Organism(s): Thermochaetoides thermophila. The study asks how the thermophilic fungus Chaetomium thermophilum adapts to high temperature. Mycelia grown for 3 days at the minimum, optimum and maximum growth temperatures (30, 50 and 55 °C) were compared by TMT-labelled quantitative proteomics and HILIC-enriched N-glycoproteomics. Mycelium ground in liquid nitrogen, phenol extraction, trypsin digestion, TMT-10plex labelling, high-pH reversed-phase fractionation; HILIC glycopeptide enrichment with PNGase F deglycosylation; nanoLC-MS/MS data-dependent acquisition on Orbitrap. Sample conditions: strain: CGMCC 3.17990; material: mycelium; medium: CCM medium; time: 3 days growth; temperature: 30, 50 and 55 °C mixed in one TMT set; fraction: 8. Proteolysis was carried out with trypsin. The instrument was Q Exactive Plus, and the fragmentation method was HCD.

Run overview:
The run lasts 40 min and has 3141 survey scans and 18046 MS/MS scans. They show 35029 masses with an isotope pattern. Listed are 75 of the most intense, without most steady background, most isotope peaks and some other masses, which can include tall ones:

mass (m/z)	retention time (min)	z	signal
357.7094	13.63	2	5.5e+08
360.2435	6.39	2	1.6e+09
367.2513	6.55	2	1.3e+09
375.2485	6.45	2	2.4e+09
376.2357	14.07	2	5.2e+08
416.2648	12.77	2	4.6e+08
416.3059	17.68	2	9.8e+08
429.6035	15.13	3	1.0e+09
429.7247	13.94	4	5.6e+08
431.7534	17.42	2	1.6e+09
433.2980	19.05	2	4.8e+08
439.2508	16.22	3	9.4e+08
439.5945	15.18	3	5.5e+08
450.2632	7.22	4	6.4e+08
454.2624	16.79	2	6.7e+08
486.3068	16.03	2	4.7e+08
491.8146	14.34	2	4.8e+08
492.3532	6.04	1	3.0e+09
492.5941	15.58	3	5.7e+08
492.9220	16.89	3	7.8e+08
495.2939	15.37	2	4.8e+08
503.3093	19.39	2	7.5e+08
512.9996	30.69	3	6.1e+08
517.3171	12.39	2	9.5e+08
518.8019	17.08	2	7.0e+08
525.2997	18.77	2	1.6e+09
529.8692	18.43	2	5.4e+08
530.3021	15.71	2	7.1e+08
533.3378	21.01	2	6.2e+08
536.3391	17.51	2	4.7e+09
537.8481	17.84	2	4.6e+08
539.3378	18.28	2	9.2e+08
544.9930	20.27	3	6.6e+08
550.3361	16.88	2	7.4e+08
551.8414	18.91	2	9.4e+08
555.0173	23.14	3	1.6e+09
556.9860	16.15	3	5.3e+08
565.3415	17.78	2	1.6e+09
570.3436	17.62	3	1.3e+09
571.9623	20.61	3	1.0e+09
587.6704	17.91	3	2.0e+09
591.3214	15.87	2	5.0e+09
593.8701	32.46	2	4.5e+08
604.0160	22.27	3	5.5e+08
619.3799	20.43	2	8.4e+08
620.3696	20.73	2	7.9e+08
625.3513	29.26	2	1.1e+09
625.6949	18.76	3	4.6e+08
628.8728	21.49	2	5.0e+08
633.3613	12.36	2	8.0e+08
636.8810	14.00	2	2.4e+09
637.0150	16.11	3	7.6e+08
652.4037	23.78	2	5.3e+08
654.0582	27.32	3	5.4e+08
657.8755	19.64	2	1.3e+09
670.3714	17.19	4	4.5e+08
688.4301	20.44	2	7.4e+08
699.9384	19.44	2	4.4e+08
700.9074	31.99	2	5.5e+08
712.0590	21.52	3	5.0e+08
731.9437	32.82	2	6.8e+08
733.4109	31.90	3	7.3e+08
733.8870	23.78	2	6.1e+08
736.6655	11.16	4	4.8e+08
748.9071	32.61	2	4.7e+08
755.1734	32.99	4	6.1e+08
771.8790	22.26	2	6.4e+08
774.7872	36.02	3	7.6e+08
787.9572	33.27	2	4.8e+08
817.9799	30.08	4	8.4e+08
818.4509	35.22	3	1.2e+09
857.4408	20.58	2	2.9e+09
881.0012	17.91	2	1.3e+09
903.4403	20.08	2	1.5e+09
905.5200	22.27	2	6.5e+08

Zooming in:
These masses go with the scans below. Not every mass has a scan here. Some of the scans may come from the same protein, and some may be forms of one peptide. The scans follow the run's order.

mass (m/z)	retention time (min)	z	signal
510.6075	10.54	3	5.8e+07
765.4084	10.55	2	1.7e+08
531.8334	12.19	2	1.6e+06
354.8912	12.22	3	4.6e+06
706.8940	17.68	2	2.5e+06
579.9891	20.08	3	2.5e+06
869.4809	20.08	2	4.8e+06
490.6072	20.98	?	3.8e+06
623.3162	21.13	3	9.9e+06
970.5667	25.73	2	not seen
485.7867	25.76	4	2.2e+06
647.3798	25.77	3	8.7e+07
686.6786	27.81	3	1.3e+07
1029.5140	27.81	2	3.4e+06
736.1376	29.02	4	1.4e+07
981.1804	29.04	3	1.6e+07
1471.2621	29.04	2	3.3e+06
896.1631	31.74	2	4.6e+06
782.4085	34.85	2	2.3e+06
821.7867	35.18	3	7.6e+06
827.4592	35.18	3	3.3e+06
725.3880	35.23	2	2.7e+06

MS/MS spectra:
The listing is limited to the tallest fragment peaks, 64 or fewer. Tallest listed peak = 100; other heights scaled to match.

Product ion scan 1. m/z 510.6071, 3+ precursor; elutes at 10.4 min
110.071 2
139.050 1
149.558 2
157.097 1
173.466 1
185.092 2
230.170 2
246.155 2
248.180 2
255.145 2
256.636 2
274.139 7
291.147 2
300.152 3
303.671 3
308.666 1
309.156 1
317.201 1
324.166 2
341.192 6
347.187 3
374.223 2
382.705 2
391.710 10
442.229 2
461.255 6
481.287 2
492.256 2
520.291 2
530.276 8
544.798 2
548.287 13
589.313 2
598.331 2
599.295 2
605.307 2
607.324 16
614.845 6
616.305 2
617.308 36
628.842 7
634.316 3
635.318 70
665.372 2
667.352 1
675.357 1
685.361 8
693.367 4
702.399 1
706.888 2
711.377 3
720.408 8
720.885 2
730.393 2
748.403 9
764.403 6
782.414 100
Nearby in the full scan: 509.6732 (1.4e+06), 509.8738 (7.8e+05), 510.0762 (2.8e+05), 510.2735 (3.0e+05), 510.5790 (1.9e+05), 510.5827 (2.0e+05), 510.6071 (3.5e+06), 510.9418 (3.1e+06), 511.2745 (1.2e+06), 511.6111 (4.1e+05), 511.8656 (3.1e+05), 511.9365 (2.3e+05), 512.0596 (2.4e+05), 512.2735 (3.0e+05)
Sequences that fit:
1. (tmt)-SGSSSIPSRPAPSA, almost certain
Peak assignments: y3 at 274.14, y5 at 442.23, y6 at 598.33, y7 at 685.36, y8 at 782.41, y8^2+ at 391.71, b1 at 317.20, b2 at 374.22, b3 at 461.26, b4 at 548.29, b5 at 635.32, b6 at 748.40, b9^2+ at 544.80, b11^2+ at 628.84, b13^2+ at 720.89, y7-18 at 667.35, y8-18 at 764.40, y8-18^2+ at 382.71, b4-18 at 530.28, b5-18 at 617.31, b6-18 at 730.39, a4 at 520.29, a5 at 607.32, a6 at 720.41, internal-PS-28 at 157.10, internal-PS at 185.09, internal-PSR at 341.19, cleaved tag at 230.17

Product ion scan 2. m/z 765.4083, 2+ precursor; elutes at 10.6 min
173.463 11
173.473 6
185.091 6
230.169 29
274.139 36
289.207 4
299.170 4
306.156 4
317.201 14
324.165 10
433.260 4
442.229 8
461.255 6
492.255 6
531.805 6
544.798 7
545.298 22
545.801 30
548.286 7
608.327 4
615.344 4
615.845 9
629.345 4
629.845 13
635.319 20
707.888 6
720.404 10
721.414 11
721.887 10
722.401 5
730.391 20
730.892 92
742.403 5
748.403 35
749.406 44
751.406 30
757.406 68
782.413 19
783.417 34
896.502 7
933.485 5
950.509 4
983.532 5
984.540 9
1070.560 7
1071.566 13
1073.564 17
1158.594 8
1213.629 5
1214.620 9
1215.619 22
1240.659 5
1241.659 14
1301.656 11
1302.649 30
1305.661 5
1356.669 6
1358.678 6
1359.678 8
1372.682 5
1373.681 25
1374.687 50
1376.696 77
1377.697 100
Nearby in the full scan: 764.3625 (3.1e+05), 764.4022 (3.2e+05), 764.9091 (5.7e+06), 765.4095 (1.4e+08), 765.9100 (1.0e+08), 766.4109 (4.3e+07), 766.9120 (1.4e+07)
The same neutral mass as scan 1, in a different charge state and at about the same time. The peaks in common include scan 1's b3, b4, b5, b6, b9^2+, y3, y5 and y8.
Sequences that fit:
1. (tmt)-SGSSSIPSRPAPSA, almost certain
Peak assignments: y3 at 274.14, y5 at 442.23, y8 at 782.41, b1 at 317.20, b3 at 461.26, b4 at 548.29, b5 at 635.32, b6 at 748.40, b9^2+ at 544.80, b6-18 at 730.39, b9-17 at 1071.57, a1 at 289.21, a3 at 433.26, a6 at 720.40, cleaved tag at 230.17

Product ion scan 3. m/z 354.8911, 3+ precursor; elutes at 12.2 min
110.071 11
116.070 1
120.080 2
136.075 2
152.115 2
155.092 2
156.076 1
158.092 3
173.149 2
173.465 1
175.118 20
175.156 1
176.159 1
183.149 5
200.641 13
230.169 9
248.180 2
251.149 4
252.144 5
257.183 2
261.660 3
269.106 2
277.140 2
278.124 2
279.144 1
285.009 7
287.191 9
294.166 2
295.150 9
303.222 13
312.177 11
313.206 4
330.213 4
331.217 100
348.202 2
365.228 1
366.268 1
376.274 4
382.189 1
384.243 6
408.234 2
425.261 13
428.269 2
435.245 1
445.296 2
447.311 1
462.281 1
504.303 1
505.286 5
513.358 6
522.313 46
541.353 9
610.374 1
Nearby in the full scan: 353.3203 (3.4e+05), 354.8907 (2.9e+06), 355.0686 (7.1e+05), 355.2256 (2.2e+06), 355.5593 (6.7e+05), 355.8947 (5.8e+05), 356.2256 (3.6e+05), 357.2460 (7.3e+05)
Sequences that fit:
1. (tmt)-TPIPLHR, almost certain
Peak assignments: y1 at 175.12, y2 at 312.18, y3 at 425.26, y4 at 522.31, y4^2+ at 261.66, b1 at 331.22, b2 at 428.27, b3 at 541.35, y1-17 at 158.09, y2-18 at 294.17, y2-17 at 295.15, y3-17 at 408.23, y4-18 at 504.30, y4-17 at 505.29, a1 at 303.22, a3 at 513.36, internal-LH at 251.15, internal-PLH at 348.20, immonium H at 110.07, cleaved tag at 230.17

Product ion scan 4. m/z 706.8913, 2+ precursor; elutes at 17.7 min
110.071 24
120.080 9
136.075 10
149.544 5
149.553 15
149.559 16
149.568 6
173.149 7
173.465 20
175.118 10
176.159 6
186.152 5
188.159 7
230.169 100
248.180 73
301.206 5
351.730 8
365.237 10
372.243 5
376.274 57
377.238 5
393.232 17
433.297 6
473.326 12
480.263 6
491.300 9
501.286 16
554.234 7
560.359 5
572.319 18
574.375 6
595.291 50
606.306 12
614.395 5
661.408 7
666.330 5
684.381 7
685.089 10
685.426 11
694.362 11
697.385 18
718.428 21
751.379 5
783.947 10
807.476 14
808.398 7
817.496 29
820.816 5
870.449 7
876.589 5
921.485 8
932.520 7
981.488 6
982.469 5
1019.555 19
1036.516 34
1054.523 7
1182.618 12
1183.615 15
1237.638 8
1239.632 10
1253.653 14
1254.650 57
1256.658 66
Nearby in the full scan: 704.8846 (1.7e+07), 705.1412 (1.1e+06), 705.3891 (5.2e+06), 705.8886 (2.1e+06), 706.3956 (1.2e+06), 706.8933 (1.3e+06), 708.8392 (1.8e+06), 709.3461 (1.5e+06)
Sequences that fit:
1. (tmt)-YSDVGGLDK(tmt) with an M+1 precursor, highly likely
Peak assignments: y1 at 376.27, y2 at 491.30, y4 at 661.41, y5 at 718.43, y6 at 817.50, y7 at 932.52, y8 at 1019.56, b1 at 393.23, b2 at 480.26, b3 at 595.29, b4 at 694.36, b5 at 751.38, b6 at 808.40, b7 at 921.49, b8 at 1036.52, a1 at 365.24, precursor-18^2+ at 697.39, immonium Y at 136.08, cleaved tag at 230.17

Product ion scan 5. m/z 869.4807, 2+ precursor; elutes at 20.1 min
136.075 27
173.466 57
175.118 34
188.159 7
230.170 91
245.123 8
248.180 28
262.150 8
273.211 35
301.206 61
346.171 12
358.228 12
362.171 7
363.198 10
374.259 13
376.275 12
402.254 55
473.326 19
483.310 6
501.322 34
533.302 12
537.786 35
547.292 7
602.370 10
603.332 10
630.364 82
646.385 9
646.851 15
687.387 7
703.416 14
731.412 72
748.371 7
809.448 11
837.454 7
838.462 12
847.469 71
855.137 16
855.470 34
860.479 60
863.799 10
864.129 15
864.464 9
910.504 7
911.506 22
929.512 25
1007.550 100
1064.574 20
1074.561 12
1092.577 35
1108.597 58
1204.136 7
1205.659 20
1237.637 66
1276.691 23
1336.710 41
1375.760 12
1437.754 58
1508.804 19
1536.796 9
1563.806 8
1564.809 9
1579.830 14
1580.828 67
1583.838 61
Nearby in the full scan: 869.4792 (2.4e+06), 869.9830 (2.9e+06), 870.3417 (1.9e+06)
Sequences that fit:
1. (tmt)-ATVETPTYIAVTSR, almost certain
Peak assignments: y1 at 175.12, y2 at 262.15, y3 at 363.20, y5 at 533.30, y6 at 646.39, y7 at 809.45, y8 at 910.50, y9 at 1007.55, y10 at 1108.60, y11 at 1237.64, y12 at 1336.71, y13 at 1437.75, b1 at 301.21, b2 at 402.25, b3 at 501.32, b4 at 630.36, b5 at 731.41, b7 at 929.51, b8 at 1092.58, b9 at 1205.66, b10 at 1276.69, b11 at 1375.76, y2-17 at 245.12, y3-17 at 346.17, b3-18 at 483.31, b7-18 at 911.51, b8-18 at 1074.56, a1 at 273.21, a2 at 374.26, a3 at 473.33, a4 at 602.37, a5 at 703.42, a8 at 1064.57, precursor-18^2+ at 860.48, internal-PTY at 362.17, immonium Y at 136.08, cleaved tag at 230.17

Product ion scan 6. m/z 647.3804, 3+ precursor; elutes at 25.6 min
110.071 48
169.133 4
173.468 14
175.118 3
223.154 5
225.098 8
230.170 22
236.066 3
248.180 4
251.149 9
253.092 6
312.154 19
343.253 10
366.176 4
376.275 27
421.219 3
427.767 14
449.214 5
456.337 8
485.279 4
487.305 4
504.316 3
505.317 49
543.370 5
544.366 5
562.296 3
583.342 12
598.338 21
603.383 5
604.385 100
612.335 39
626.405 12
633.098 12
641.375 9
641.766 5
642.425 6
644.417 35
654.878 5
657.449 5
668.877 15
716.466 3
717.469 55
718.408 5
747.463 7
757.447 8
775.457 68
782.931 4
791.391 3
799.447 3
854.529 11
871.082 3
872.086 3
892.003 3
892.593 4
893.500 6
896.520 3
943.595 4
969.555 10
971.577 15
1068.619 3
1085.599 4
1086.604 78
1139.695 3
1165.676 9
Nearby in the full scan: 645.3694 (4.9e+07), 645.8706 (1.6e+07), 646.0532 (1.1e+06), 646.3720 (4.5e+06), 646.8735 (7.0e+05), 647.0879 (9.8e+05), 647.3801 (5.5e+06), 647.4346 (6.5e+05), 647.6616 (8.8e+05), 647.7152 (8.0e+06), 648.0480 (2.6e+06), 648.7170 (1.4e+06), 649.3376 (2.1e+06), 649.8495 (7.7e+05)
Sequences that fit:
1. (tmt)-LISTMPVDHLVEK(tmt), almost certain
Peak assignments: y1 at 376.28, y2 at 505.32, y3 at 604.39, y4 at 717.47, y5 at 854.53, y5^2+ at 427.77, y6 at 969.56, y6^2+ at 485.28, y7 at 1068.62, y8 at 1165.68, y8^2+ at 583.34, y12^2+ at 799.45, b1 at 343.25, b2 at 456.34, b3 at 543.37, b4 at 644.42, b5 at 775.46, b7 at 971.58, b8 at 1086.60, b9^2+ at 612.34, b10^2+ at 668.88, b11^2+ at 718.41, b12^2+ at 782.93, y2-18 at 487.31, b4-18 at 626.41, b5-18 at 757.45, a5 at 747.46, precursor-18^3+ at 641.38, internal-HL-28 at 223.15, internal-DH-28 at 225.10, internal-HL at 251.15, internal-DH at 253.09, internal-PVD at 312.15, internal-DHL at 366.18, internal-PVDH at 449.21, internal-PVDHL at 562.30, immonium H at 110.07, cleaved tag at 230.17

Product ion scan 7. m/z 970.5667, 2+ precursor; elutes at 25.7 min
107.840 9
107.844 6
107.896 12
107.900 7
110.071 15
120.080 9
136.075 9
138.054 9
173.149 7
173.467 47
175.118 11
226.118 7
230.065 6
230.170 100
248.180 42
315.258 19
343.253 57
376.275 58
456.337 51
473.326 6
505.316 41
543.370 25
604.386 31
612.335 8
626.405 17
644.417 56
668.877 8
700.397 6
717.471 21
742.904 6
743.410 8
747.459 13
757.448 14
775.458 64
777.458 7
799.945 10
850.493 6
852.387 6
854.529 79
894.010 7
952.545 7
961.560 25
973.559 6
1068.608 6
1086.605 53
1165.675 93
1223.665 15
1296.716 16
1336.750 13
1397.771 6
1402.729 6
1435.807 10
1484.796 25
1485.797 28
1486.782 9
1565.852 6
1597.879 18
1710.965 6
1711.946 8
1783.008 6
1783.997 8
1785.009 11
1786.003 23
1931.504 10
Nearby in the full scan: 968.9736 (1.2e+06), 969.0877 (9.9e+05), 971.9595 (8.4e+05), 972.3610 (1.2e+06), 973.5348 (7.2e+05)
Same neutral mass as scan 6, at another charge and at about the same time. Shared peaks include that scan's b9^2+, b10^2+, y1, y2, y3, y4, y5 and y8.
Sequences that fit:
1. (tmt)-LISTMPVDHLVEK(tmt), almost certain
Peak assignments: y1 at 376.28, y2 at 505.32, y3 at 604.39, y4 at 717.47, y5 at 854.53, y8 at 1165.68, y9 at 1296.72, y10 at 1397.77, y11 at 1484.80, y11^2+ at 742.90, y12 at 1597.88, b1 at 343.25, b2 at 456.34, b3 at 543.37, b4 at 644.42, b5 at 775.46, b8 at 1086.61, b9 at 1223.67, b9^2+ at 612.34, b10 at 1336.75, b10^2+ at 668.88, b11 at 1435.81, b4-18 at 626.41, b5-18 at 757.45, a1 at 315.26, a5 at 747.46, precursor-18^2+ at 961.56, immonium H at 110.07, cleaved tag at 230.17, y11^2+ M+1 at 743.41, y11 M+1 at 1485.80

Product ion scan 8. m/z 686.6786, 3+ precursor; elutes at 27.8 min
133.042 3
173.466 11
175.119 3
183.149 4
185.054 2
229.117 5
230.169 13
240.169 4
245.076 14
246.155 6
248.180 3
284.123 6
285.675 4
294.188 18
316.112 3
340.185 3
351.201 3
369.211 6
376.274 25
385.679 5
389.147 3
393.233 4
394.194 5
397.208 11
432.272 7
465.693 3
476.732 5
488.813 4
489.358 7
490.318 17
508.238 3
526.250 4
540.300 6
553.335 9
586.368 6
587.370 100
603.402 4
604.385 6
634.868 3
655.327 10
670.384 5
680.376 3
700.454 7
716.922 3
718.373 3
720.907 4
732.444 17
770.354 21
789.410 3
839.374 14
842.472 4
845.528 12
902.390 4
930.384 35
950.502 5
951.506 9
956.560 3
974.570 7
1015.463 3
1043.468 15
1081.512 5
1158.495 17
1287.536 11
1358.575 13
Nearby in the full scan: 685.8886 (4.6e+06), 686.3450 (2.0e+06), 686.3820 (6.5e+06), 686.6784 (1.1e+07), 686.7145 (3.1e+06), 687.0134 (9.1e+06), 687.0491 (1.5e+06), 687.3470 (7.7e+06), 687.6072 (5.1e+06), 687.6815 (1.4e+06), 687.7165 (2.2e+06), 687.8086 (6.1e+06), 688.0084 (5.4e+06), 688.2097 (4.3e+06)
Sequences that fit:
1. (tmt)-YFDDC(cam)LDEALPNK(tmt), almost certain
Peak assignments: y1 at 376.27, y2 at 490.32, y3 at 587.37, y3^2+ at 294.19, y4 at 700.45, b1 at 393.23, b2 at 540.30, b3 at 655.33, b4 at 770.35, b5 at 930.38, b6 at 1043.47, b7 at 1158.50, b8 at 1287.54, b9 at 1358.58, y3-17^2+ at 285.68, a5 at 902.39, internal-LD at 229.12, internal-DE at 245.08, internal-DEA at 316.11, internal-DC(cam)L at 389.15, immonium C(cam) at 133.04, cleaved tag at 230.17

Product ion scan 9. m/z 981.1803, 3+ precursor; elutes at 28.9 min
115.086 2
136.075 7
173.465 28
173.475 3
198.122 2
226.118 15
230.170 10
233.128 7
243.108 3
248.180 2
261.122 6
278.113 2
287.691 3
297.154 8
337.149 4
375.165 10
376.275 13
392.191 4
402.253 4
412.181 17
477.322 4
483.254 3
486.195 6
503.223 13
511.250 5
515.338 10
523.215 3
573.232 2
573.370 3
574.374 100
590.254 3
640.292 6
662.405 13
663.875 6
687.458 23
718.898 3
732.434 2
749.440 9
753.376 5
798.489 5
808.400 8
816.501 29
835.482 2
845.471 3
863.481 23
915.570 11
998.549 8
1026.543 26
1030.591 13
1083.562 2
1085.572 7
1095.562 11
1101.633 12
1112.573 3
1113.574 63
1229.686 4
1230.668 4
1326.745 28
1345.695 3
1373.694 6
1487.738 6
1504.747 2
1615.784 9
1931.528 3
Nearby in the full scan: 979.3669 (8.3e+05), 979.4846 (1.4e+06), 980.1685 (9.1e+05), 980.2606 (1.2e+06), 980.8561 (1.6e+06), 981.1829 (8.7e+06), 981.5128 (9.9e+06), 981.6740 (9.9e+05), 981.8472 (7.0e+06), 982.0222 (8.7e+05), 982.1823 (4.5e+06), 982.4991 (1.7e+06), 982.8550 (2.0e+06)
Sequences that fit:
1. (tmt)-ATIFSNYSPYNQPQADVELPTK(tmt), almost certain
Peak assignments: y1 at 376.28, y2 at 477.32, y3 at 574.37, y3^2+ at 287.69, y4 at 687.46, y5 at 816.50, y6 at 915.57, y7 at 1030.59, y8 at 1101.63, y9 at 1229.69, y10 at 1326.75, y10^2+ at 663.88, b2 at 402.25, b3 at 515.34, b4 at 662.41, b5 at 749.44, b6 at 863.48, b7 at 1026.54, b8 at 1113.57, b10 at 1373.69, b11 at 1487.74, b12 at 1615.78, y5-18 at 798.49, y11-18^2+ at 718.90, b6-18 at 845.47, b8-18 at 1095.56, a6 at 835.48, a7 at 998.55, a10 at 1345.70, internal-QP-28 at 198.12, internal-QP at 226.12, internal-PY-28 at 233.13, internal-NQ at 243.11, internal-PY at 261.12, internal-NY at 278.11, internal-PQA at 297.15, internal-PYN at 375.17, internal-PQAD at 412.18, internal-PYNQ at 503.22, internal-PQADV at 511.25, internal-PQADVE at 640.29, immonium Y at 136.08, cleaved tag at 230.17

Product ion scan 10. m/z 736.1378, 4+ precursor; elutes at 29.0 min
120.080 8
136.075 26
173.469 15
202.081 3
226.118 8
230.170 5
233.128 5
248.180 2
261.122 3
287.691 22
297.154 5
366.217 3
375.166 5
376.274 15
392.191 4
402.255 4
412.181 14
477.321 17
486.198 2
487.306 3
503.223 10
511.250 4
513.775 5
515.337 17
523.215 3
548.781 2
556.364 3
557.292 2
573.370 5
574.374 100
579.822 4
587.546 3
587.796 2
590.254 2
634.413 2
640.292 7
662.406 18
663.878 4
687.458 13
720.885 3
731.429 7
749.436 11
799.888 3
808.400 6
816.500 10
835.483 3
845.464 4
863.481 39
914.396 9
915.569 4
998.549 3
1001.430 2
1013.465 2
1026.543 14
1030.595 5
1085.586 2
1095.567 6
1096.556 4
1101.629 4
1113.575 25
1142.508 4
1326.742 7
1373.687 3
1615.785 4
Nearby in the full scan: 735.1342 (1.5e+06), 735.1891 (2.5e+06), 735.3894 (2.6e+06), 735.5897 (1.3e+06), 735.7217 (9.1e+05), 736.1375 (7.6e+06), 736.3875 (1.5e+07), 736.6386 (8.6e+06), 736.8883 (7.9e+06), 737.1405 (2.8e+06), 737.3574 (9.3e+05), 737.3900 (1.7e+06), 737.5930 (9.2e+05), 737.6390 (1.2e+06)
The same neutral mass as scan 9, in a different charge state and at about the same time. Shared peaks include that scan's y3^2+, y4, y5, y6, y7, y8, y10 and y10^2+.
Sequences that fit:
1. (tmt)-ATIFSNYSPYNQPQADVELPTK(tmt), almost certain
Peak assignments: y1 at 376.27, y2 at 477.32, y3 at 574.37, y3^2+ at 287.69, y4 at 687.46, y5 at 816.50, y6 at 915.57, y7 at 1030.60, y8 at 1101.63, y10 at 1326.74, y10^2+ at 663.88, b2 at 402.26, b3 at 515.34, b4 at 662.41, b5 at 749.44, b6 at 863.48, b7 at 1026.54, b8 at 1113.58, b10 at 1373.69, b12 at 1615.79, y3-18 at 556.36, b5-18 at 731.43, b6-18 at 845.46, b8-18 at 1095.57, b8-17 at 1096.56, a4 at 634.41, a6 at 835.48, a7 at 998.55, a8 at 1085.59, internal-SN at 202.08, internal-QP at 226.12, internal-PY-28 at 233.13, internal-PY at 261.12, internal-PQA at 297.15, internal-PYN at 375.17, internal-PQAD at 412.18, internal-PYNQ at 503.22, internal-PQADV at 511.25, internal-PQADVE at 640.29, immonium F at 120.08, immonium Y at 136.08, cleaved tag at 230.17

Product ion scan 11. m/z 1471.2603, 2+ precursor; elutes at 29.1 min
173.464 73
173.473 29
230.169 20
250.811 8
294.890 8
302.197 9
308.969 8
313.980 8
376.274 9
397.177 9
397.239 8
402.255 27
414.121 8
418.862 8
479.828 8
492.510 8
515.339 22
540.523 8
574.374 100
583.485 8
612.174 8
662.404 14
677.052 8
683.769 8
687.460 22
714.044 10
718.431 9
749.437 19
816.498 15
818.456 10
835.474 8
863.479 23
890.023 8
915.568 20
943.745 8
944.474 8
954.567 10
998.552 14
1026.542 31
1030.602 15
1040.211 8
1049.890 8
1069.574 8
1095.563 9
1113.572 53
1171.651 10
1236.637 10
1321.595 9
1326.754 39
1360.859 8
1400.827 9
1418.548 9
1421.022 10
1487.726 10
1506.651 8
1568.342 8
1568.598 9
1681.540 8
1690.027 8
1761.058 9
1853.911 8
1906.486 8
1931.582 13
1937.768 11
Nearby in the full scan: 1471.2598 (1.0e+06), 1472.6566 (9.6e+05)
Same neutral mass as scan 9, at another charge and at about the same time. Shared peaks include scan 9's b11, y1, y3, y4, y5, y6, y7 and y10.
Sequences that fit:
1. (tmt)-ATIFSNYSPYNQPQADVELPTK(tmt), highly likely
Peak assignments: y1 at 376.27, y3 at 574.37, y4 at 687.46, y5 at 816.50, y6 at 915.57, y7 at 1030.60, y10 at 1326.75, b2 at 402.26, b3 at 515.34, b4 at 662.40, b5 at 749.44, b6 at 863.48, b7 at 1026.54, b8 at 1113.57, b11 at 1487.73, b8-18 at 1095.56, a7 at 998.55, cleaved tag at 230.17

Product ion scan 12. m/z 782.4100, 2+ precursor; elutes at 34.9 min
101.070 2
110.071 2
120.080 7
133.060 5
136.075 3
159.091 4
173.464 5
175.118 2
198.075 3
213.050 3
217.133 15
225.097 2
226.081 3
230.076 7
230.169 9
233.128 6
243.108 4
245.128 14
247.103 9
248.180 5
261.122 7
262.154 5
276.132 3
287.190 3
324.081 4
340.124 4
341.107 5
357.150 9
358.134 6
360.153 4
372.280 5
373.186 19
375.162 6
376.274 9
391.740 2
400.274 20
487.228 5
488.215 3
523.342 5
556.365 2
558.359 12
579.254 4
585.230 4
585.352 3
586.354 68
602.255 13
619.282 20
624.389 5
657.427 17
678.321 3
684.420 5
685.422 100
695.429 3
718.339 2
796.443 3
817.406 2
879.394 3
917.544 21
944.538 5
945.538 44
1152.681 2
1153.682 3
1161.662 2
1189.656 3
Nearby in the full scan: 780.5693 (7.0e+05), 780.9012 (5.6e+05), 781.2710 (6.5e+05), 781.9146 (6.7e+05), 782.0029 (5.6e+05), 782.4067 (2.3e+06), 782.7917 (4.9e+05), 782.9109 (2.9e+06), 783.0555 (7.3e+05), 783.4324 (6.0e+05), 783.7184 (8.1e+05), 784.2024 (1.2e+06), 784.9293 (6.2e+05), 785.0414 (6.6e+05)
Sequences that fit:
1. (tmt)-GLWVPYPFQNN, almost certain
Peak assignments: y1 at 133.06, y2 at 247.10, y3 at 375.16, y5 at 619.28, y7 at 879.39, b1 at 287.19, b2 at 400.27, b3 at 586.35, b4 at 685.42, b6 at 945.54, b8 at 1189.66, y2-17 at 230.08, y3-18 at 357.15, y3-17 at 358.13, y5-17 at 602.26, a2 at 372.28, a3 at 558.36, a4 at 657.43, a6 at 917.54, a8 at 1161.66, internal-PF-28 at 217.13, internal-PY-28 at 233.13, internal-QN at 243.11, internal-PF at 245.13, internal-PY at 261.12, internal-FQ at 276.13, internal-PFQ at 373.19, internal-PFQN at 487.23, immonium Q at 101.07, immonium F at 120.08, immonium Y at 136.08, immonium W at 159.09, cleaved tag at 230.17

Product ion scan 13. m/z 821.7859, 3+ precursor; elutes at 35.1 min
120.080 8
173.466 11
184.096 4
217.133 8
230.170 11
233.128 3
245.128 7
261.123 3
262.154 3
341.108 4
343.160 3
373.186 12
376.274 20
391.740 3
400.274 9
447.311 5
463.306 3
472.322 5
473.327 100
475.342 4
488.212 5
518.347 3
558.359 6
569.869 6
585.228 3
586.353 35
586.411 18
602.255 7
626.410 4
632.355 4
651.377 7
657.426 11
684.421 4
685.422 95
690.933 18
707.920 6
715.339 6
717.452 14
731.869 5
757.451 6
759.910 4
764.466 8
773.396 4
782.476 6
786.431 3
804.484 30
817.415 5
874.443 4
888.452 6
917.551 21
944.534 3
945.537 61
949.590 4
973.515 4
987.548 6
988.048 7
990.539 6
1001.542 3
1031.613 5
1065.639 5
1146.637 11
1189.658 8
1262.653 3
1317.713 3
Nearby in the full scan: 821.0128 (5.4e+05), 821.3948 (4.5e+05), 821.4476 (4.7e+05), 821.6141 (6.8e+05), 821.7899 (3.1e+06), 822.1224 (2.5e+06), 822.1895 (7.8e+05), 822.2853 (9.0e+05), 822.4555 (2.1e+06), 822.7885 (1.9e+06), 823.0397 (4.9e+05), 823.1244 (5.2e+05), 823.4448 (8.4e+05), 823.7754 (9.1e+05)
Compared with scan 12, this peptide measures about 899.53 Da heavier. The peaks in common include scan 12's b2, b3, b4, b6 and b8. Moved by the same mass: scan 12's y2 to 1146.64 (y8 here).
Sequences that fit:
1. (tmt)-GLWVPYPFQN(deam)NLSMLPK(tmt), more likely than not
2. (tmt)-GLWVPYPFQNN(deam)LSMLPK(tmt), less likely
The peaks do not settle the modification site.
Peak assignments, assuming the first: y1 at 376.27, y2 at 473.33, y3 at 586.41, y4 at 717.45, y5 at 804.48, y7 at 1031.61, y8 at 1146.64, y11^2+ at 759.91, b2 at 400.27, b3 at 586.35, b4 at 685.42, b5 at 782.48, b6 at 945.54, b8 at 1189.66, b9 at 1317.71, b5-18 at 764.47, a3 at 558.36, a4 at 657.43, internal-PF-28 at 217.13, internal-PY-28 at 233.13, internal-PF at 245.13, internal-PY at 261.12, internal-N(deam)NL at 343.16, internal-PFQ at 373.19, internal-PFQN(deam) at 488.21, internal-PFQN(deam)N at 602.26, internal-PFQN(deam)NL at 715.34, immonium F at 120.08, cleaved tag at 230.17

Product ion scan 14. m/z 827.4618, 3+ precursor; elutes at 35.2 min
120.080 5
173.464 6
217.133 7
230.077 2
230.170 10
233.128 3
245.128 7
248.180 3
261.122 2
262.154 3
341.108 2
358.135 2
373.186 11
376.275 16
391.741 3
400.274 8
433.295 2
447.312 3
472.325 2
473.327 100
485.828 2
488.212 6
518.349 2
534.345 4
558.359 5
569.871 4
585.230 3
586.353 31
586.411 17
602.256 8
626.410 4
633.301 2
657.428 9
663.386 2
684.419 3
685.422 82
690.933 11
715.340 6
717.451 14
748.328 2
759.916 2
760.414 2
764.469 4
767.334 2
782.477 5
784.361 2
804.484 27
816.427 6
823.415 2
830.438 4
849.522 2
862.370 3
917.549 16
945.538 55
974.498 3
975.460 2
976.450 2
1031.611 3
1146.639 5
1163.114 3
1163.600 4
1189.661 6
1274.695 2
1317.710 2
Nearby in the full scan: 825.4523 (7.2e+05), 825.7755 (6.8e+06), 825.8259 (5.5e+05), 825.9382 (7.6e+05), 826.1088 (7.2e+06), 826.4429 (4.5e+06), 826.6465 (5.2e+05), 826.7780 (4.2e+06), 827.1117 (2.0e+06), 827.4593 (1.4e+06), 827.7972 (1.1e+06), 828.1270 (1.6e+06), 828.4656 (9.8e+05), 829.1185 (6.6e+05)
Sequences that fit:
1. (tmt)-GLWVPYP(ox)FQNNLSMLPK(tmt) with an M+2 precursor, more likely than not
2. (tmt)-GLWVPYPFQNNLSM(ox)LPK(tmt) with an M+2 precursor, less likely
The peaks do not settle the modification site.
Peak assignments, assuming the first: y1 at 376.28, y2 at 473.33, y3 at 586.41, y4 at 717.45, y5 at 804.48, y7 at 1031.61, b2 at 400.27, b3 at 586.35, b4 at 685.42, b5 at 782.48, b6 at 945.54, b5-18 at 764.47, a3 at 558.36, a4 at 657.43, internal-PY-28 at 233.13, internal-PY at 261.12, immonium F at 120.08, cleaved tag at 230.17

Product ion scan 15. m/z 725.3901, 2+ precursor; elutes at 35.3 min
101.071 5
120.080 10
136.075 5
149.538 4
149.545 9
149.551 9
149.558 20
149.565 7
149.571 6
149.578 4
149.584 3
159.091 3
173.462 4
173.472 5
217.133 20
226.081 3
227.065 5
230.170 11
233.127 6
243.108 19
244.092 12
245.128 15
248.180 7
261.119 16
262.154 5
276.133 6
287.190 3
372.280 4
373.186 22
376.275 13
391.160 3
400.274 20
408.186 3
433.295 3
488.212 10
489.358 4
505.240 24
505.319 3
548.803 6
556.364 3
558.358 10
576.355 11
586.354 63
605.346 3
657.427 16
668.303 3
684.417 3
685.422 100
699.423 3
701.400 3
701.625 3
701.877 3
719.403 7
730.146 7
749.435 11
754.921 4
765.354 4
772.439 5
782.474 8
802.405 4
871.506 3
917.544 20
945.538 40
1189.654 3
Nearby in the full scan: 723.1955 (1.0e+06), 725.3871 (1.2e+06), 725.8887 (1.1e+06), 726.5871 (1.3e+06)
Relative to scan 12, this peptide measures about 114.04 Da lighter. Recurring here: that scan's b1, b2, b3, b4, b6 and b8. Moved by the same mass: that scan's y3 to 261.12 (y2 here), y5 to 505.24 (y4 here), y7 to 765.35 (y6 here).
Sequences that fit:
1. (tmt)-GLWVPYPFQN, almost certain
Peak assignments: y2 at 261.12, y3 at 408.19, y4 at 505.24, y5 at 668.30, y6 at 765.35, b1 at 287.19, b2 at 400.27, b3 at 586.35, b4 at 685.42, b5 at 782.47, b6 at 945.54, b8 at 1189.65, y2-18 at 243.11, y2-17 at 244.09, y3-17 at 391.16, y4-17 at 488.21, a2 at 372.28, a3 at 558.36, a4 at 657.43, a6 at 917.54, internal-PF-28 at 217.13, internal-PF at 245.13, internal-FQ at 276.13, internal-PFQ at 373.19, immonium Q at 101.07, immonium F at 120.08, immonium Y at 136.08, immonium W at 159.09, cleaved tag at 230.17

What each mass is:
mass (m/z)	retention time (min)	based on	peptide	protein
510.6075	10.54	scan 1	(tmt)-SGSSSIPSRPAPSA	UDP-galactopyranose mutase-like protein (G0RZF1)
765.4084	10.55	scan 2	(tmt)-SGSSSIPSRPAPSA	UDP-galactopyranose mutase-like protein (G0RZF1)
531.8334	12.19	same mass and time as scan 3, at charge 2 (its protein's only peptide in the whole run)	(tmt)-TPIPLHR	Post-GPI attachment to proteins factor 3 (G0SBS4) (rests on one peptide)
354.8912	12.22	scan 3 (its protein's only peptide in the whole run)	(tmt)-TPIPLHR	Post-GPI attachment to proteins factor 3 (G0SBS4) (rests on one peptide)
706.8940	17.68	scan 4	(tmt)-YSDVGGLDK(tmt) with an M+1 precursor	-
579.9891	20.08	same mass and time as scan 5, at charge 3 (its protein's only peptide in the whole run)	(tmt)-ATVETPTYIAVTSR	Queuine tRNA-ribosyltransferase-like protein (G0SGK6) (rests on one peptide)
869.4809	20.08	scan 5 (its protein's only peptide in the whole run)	(tmt)-ATVETPTYIAVTSR	Queuine tRNA-ribosyltransferase-like protein (G0SGK6) (rests on one peptide)
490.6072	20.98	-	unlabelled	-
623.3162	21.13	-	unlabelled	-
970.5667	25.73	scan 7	(tmt)-LISTMPVDHLVEK(tmt)	UDP-galactopyranose mutase-like protein (G0RZF1)
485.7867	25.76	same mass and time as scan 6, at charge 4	(tmt)-LISTMPVDHLVEK(tmt)	UDP-galactopyranose mutase-like protein (G0RZF1)
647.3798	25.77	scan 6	(tmt)-LISTMPVDHLVEK(tmt)	UDP-galactopyranose mutase-like protein (G0RZF1)
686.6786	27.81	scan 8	(tmt)-YFDDC(cam)LDEALPNK(tmt)	UDP-galactopyranose mutase-like protein (G0RZF1)
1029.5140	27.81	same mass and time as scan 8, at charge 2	(tmt)-YFDDC(cam)LDEALPNK(tmt)	UDP-galactopyranose mutase-like protein (G0RZF1)
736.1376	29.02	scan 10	(tmt)-ATIFSNYSPYNQPQADVELPTK(tmt)	UDP-galactopyranose mutase-like protein (G0RZF1)
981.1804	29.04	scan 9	(tmt)-ATIFSNYSPYNQPQADVELPTK(tmt)	UDP-galactopyranose mutase-like protein (G0RZF1)
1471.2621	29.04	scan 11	(tmt)-ATIFSNYSPYNQPQADVELPTK(tmt)	UDP-galactopyranose mutase-like protein (G0RZF1)
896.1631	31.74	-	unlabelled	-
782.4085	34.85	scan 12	(tmt)-GLWVPYPFQNN	UDP-galactopyranose mutase-like protein (G0RZF1)
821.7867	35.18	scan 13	(tmt)-GLWVPYPFQN(deam)NLSMLPK(tmt) (site uncertain)	UDP-galactopyranose mutase-like protein (G0RZF1)
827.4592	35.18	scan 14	(tmt)-GLWVPYP(ox)FQNNLSMLPK(tmt) with an M+2 precursor (site uncertain)	UDP-galactopyranose mutase-like protein (G0RZF1)
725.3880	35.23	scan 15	(tmt)-GLWVPYPFQN	UDP-galactopyranose mutase-like protein (G0RZF1)

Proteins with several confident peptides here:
- Scans 1, 2, 6, 7, 8, 9, 10, 11, 12, 13, 14 and 15: 7 peptides of UDP-galactopyranose mutase-like protein (CTHT_0002740, G0RZF1, Chaetomium thermophilum). These scans cover residues 69-81, 97-113, 263-275, 326-347 and 502-515 of its 515 residues.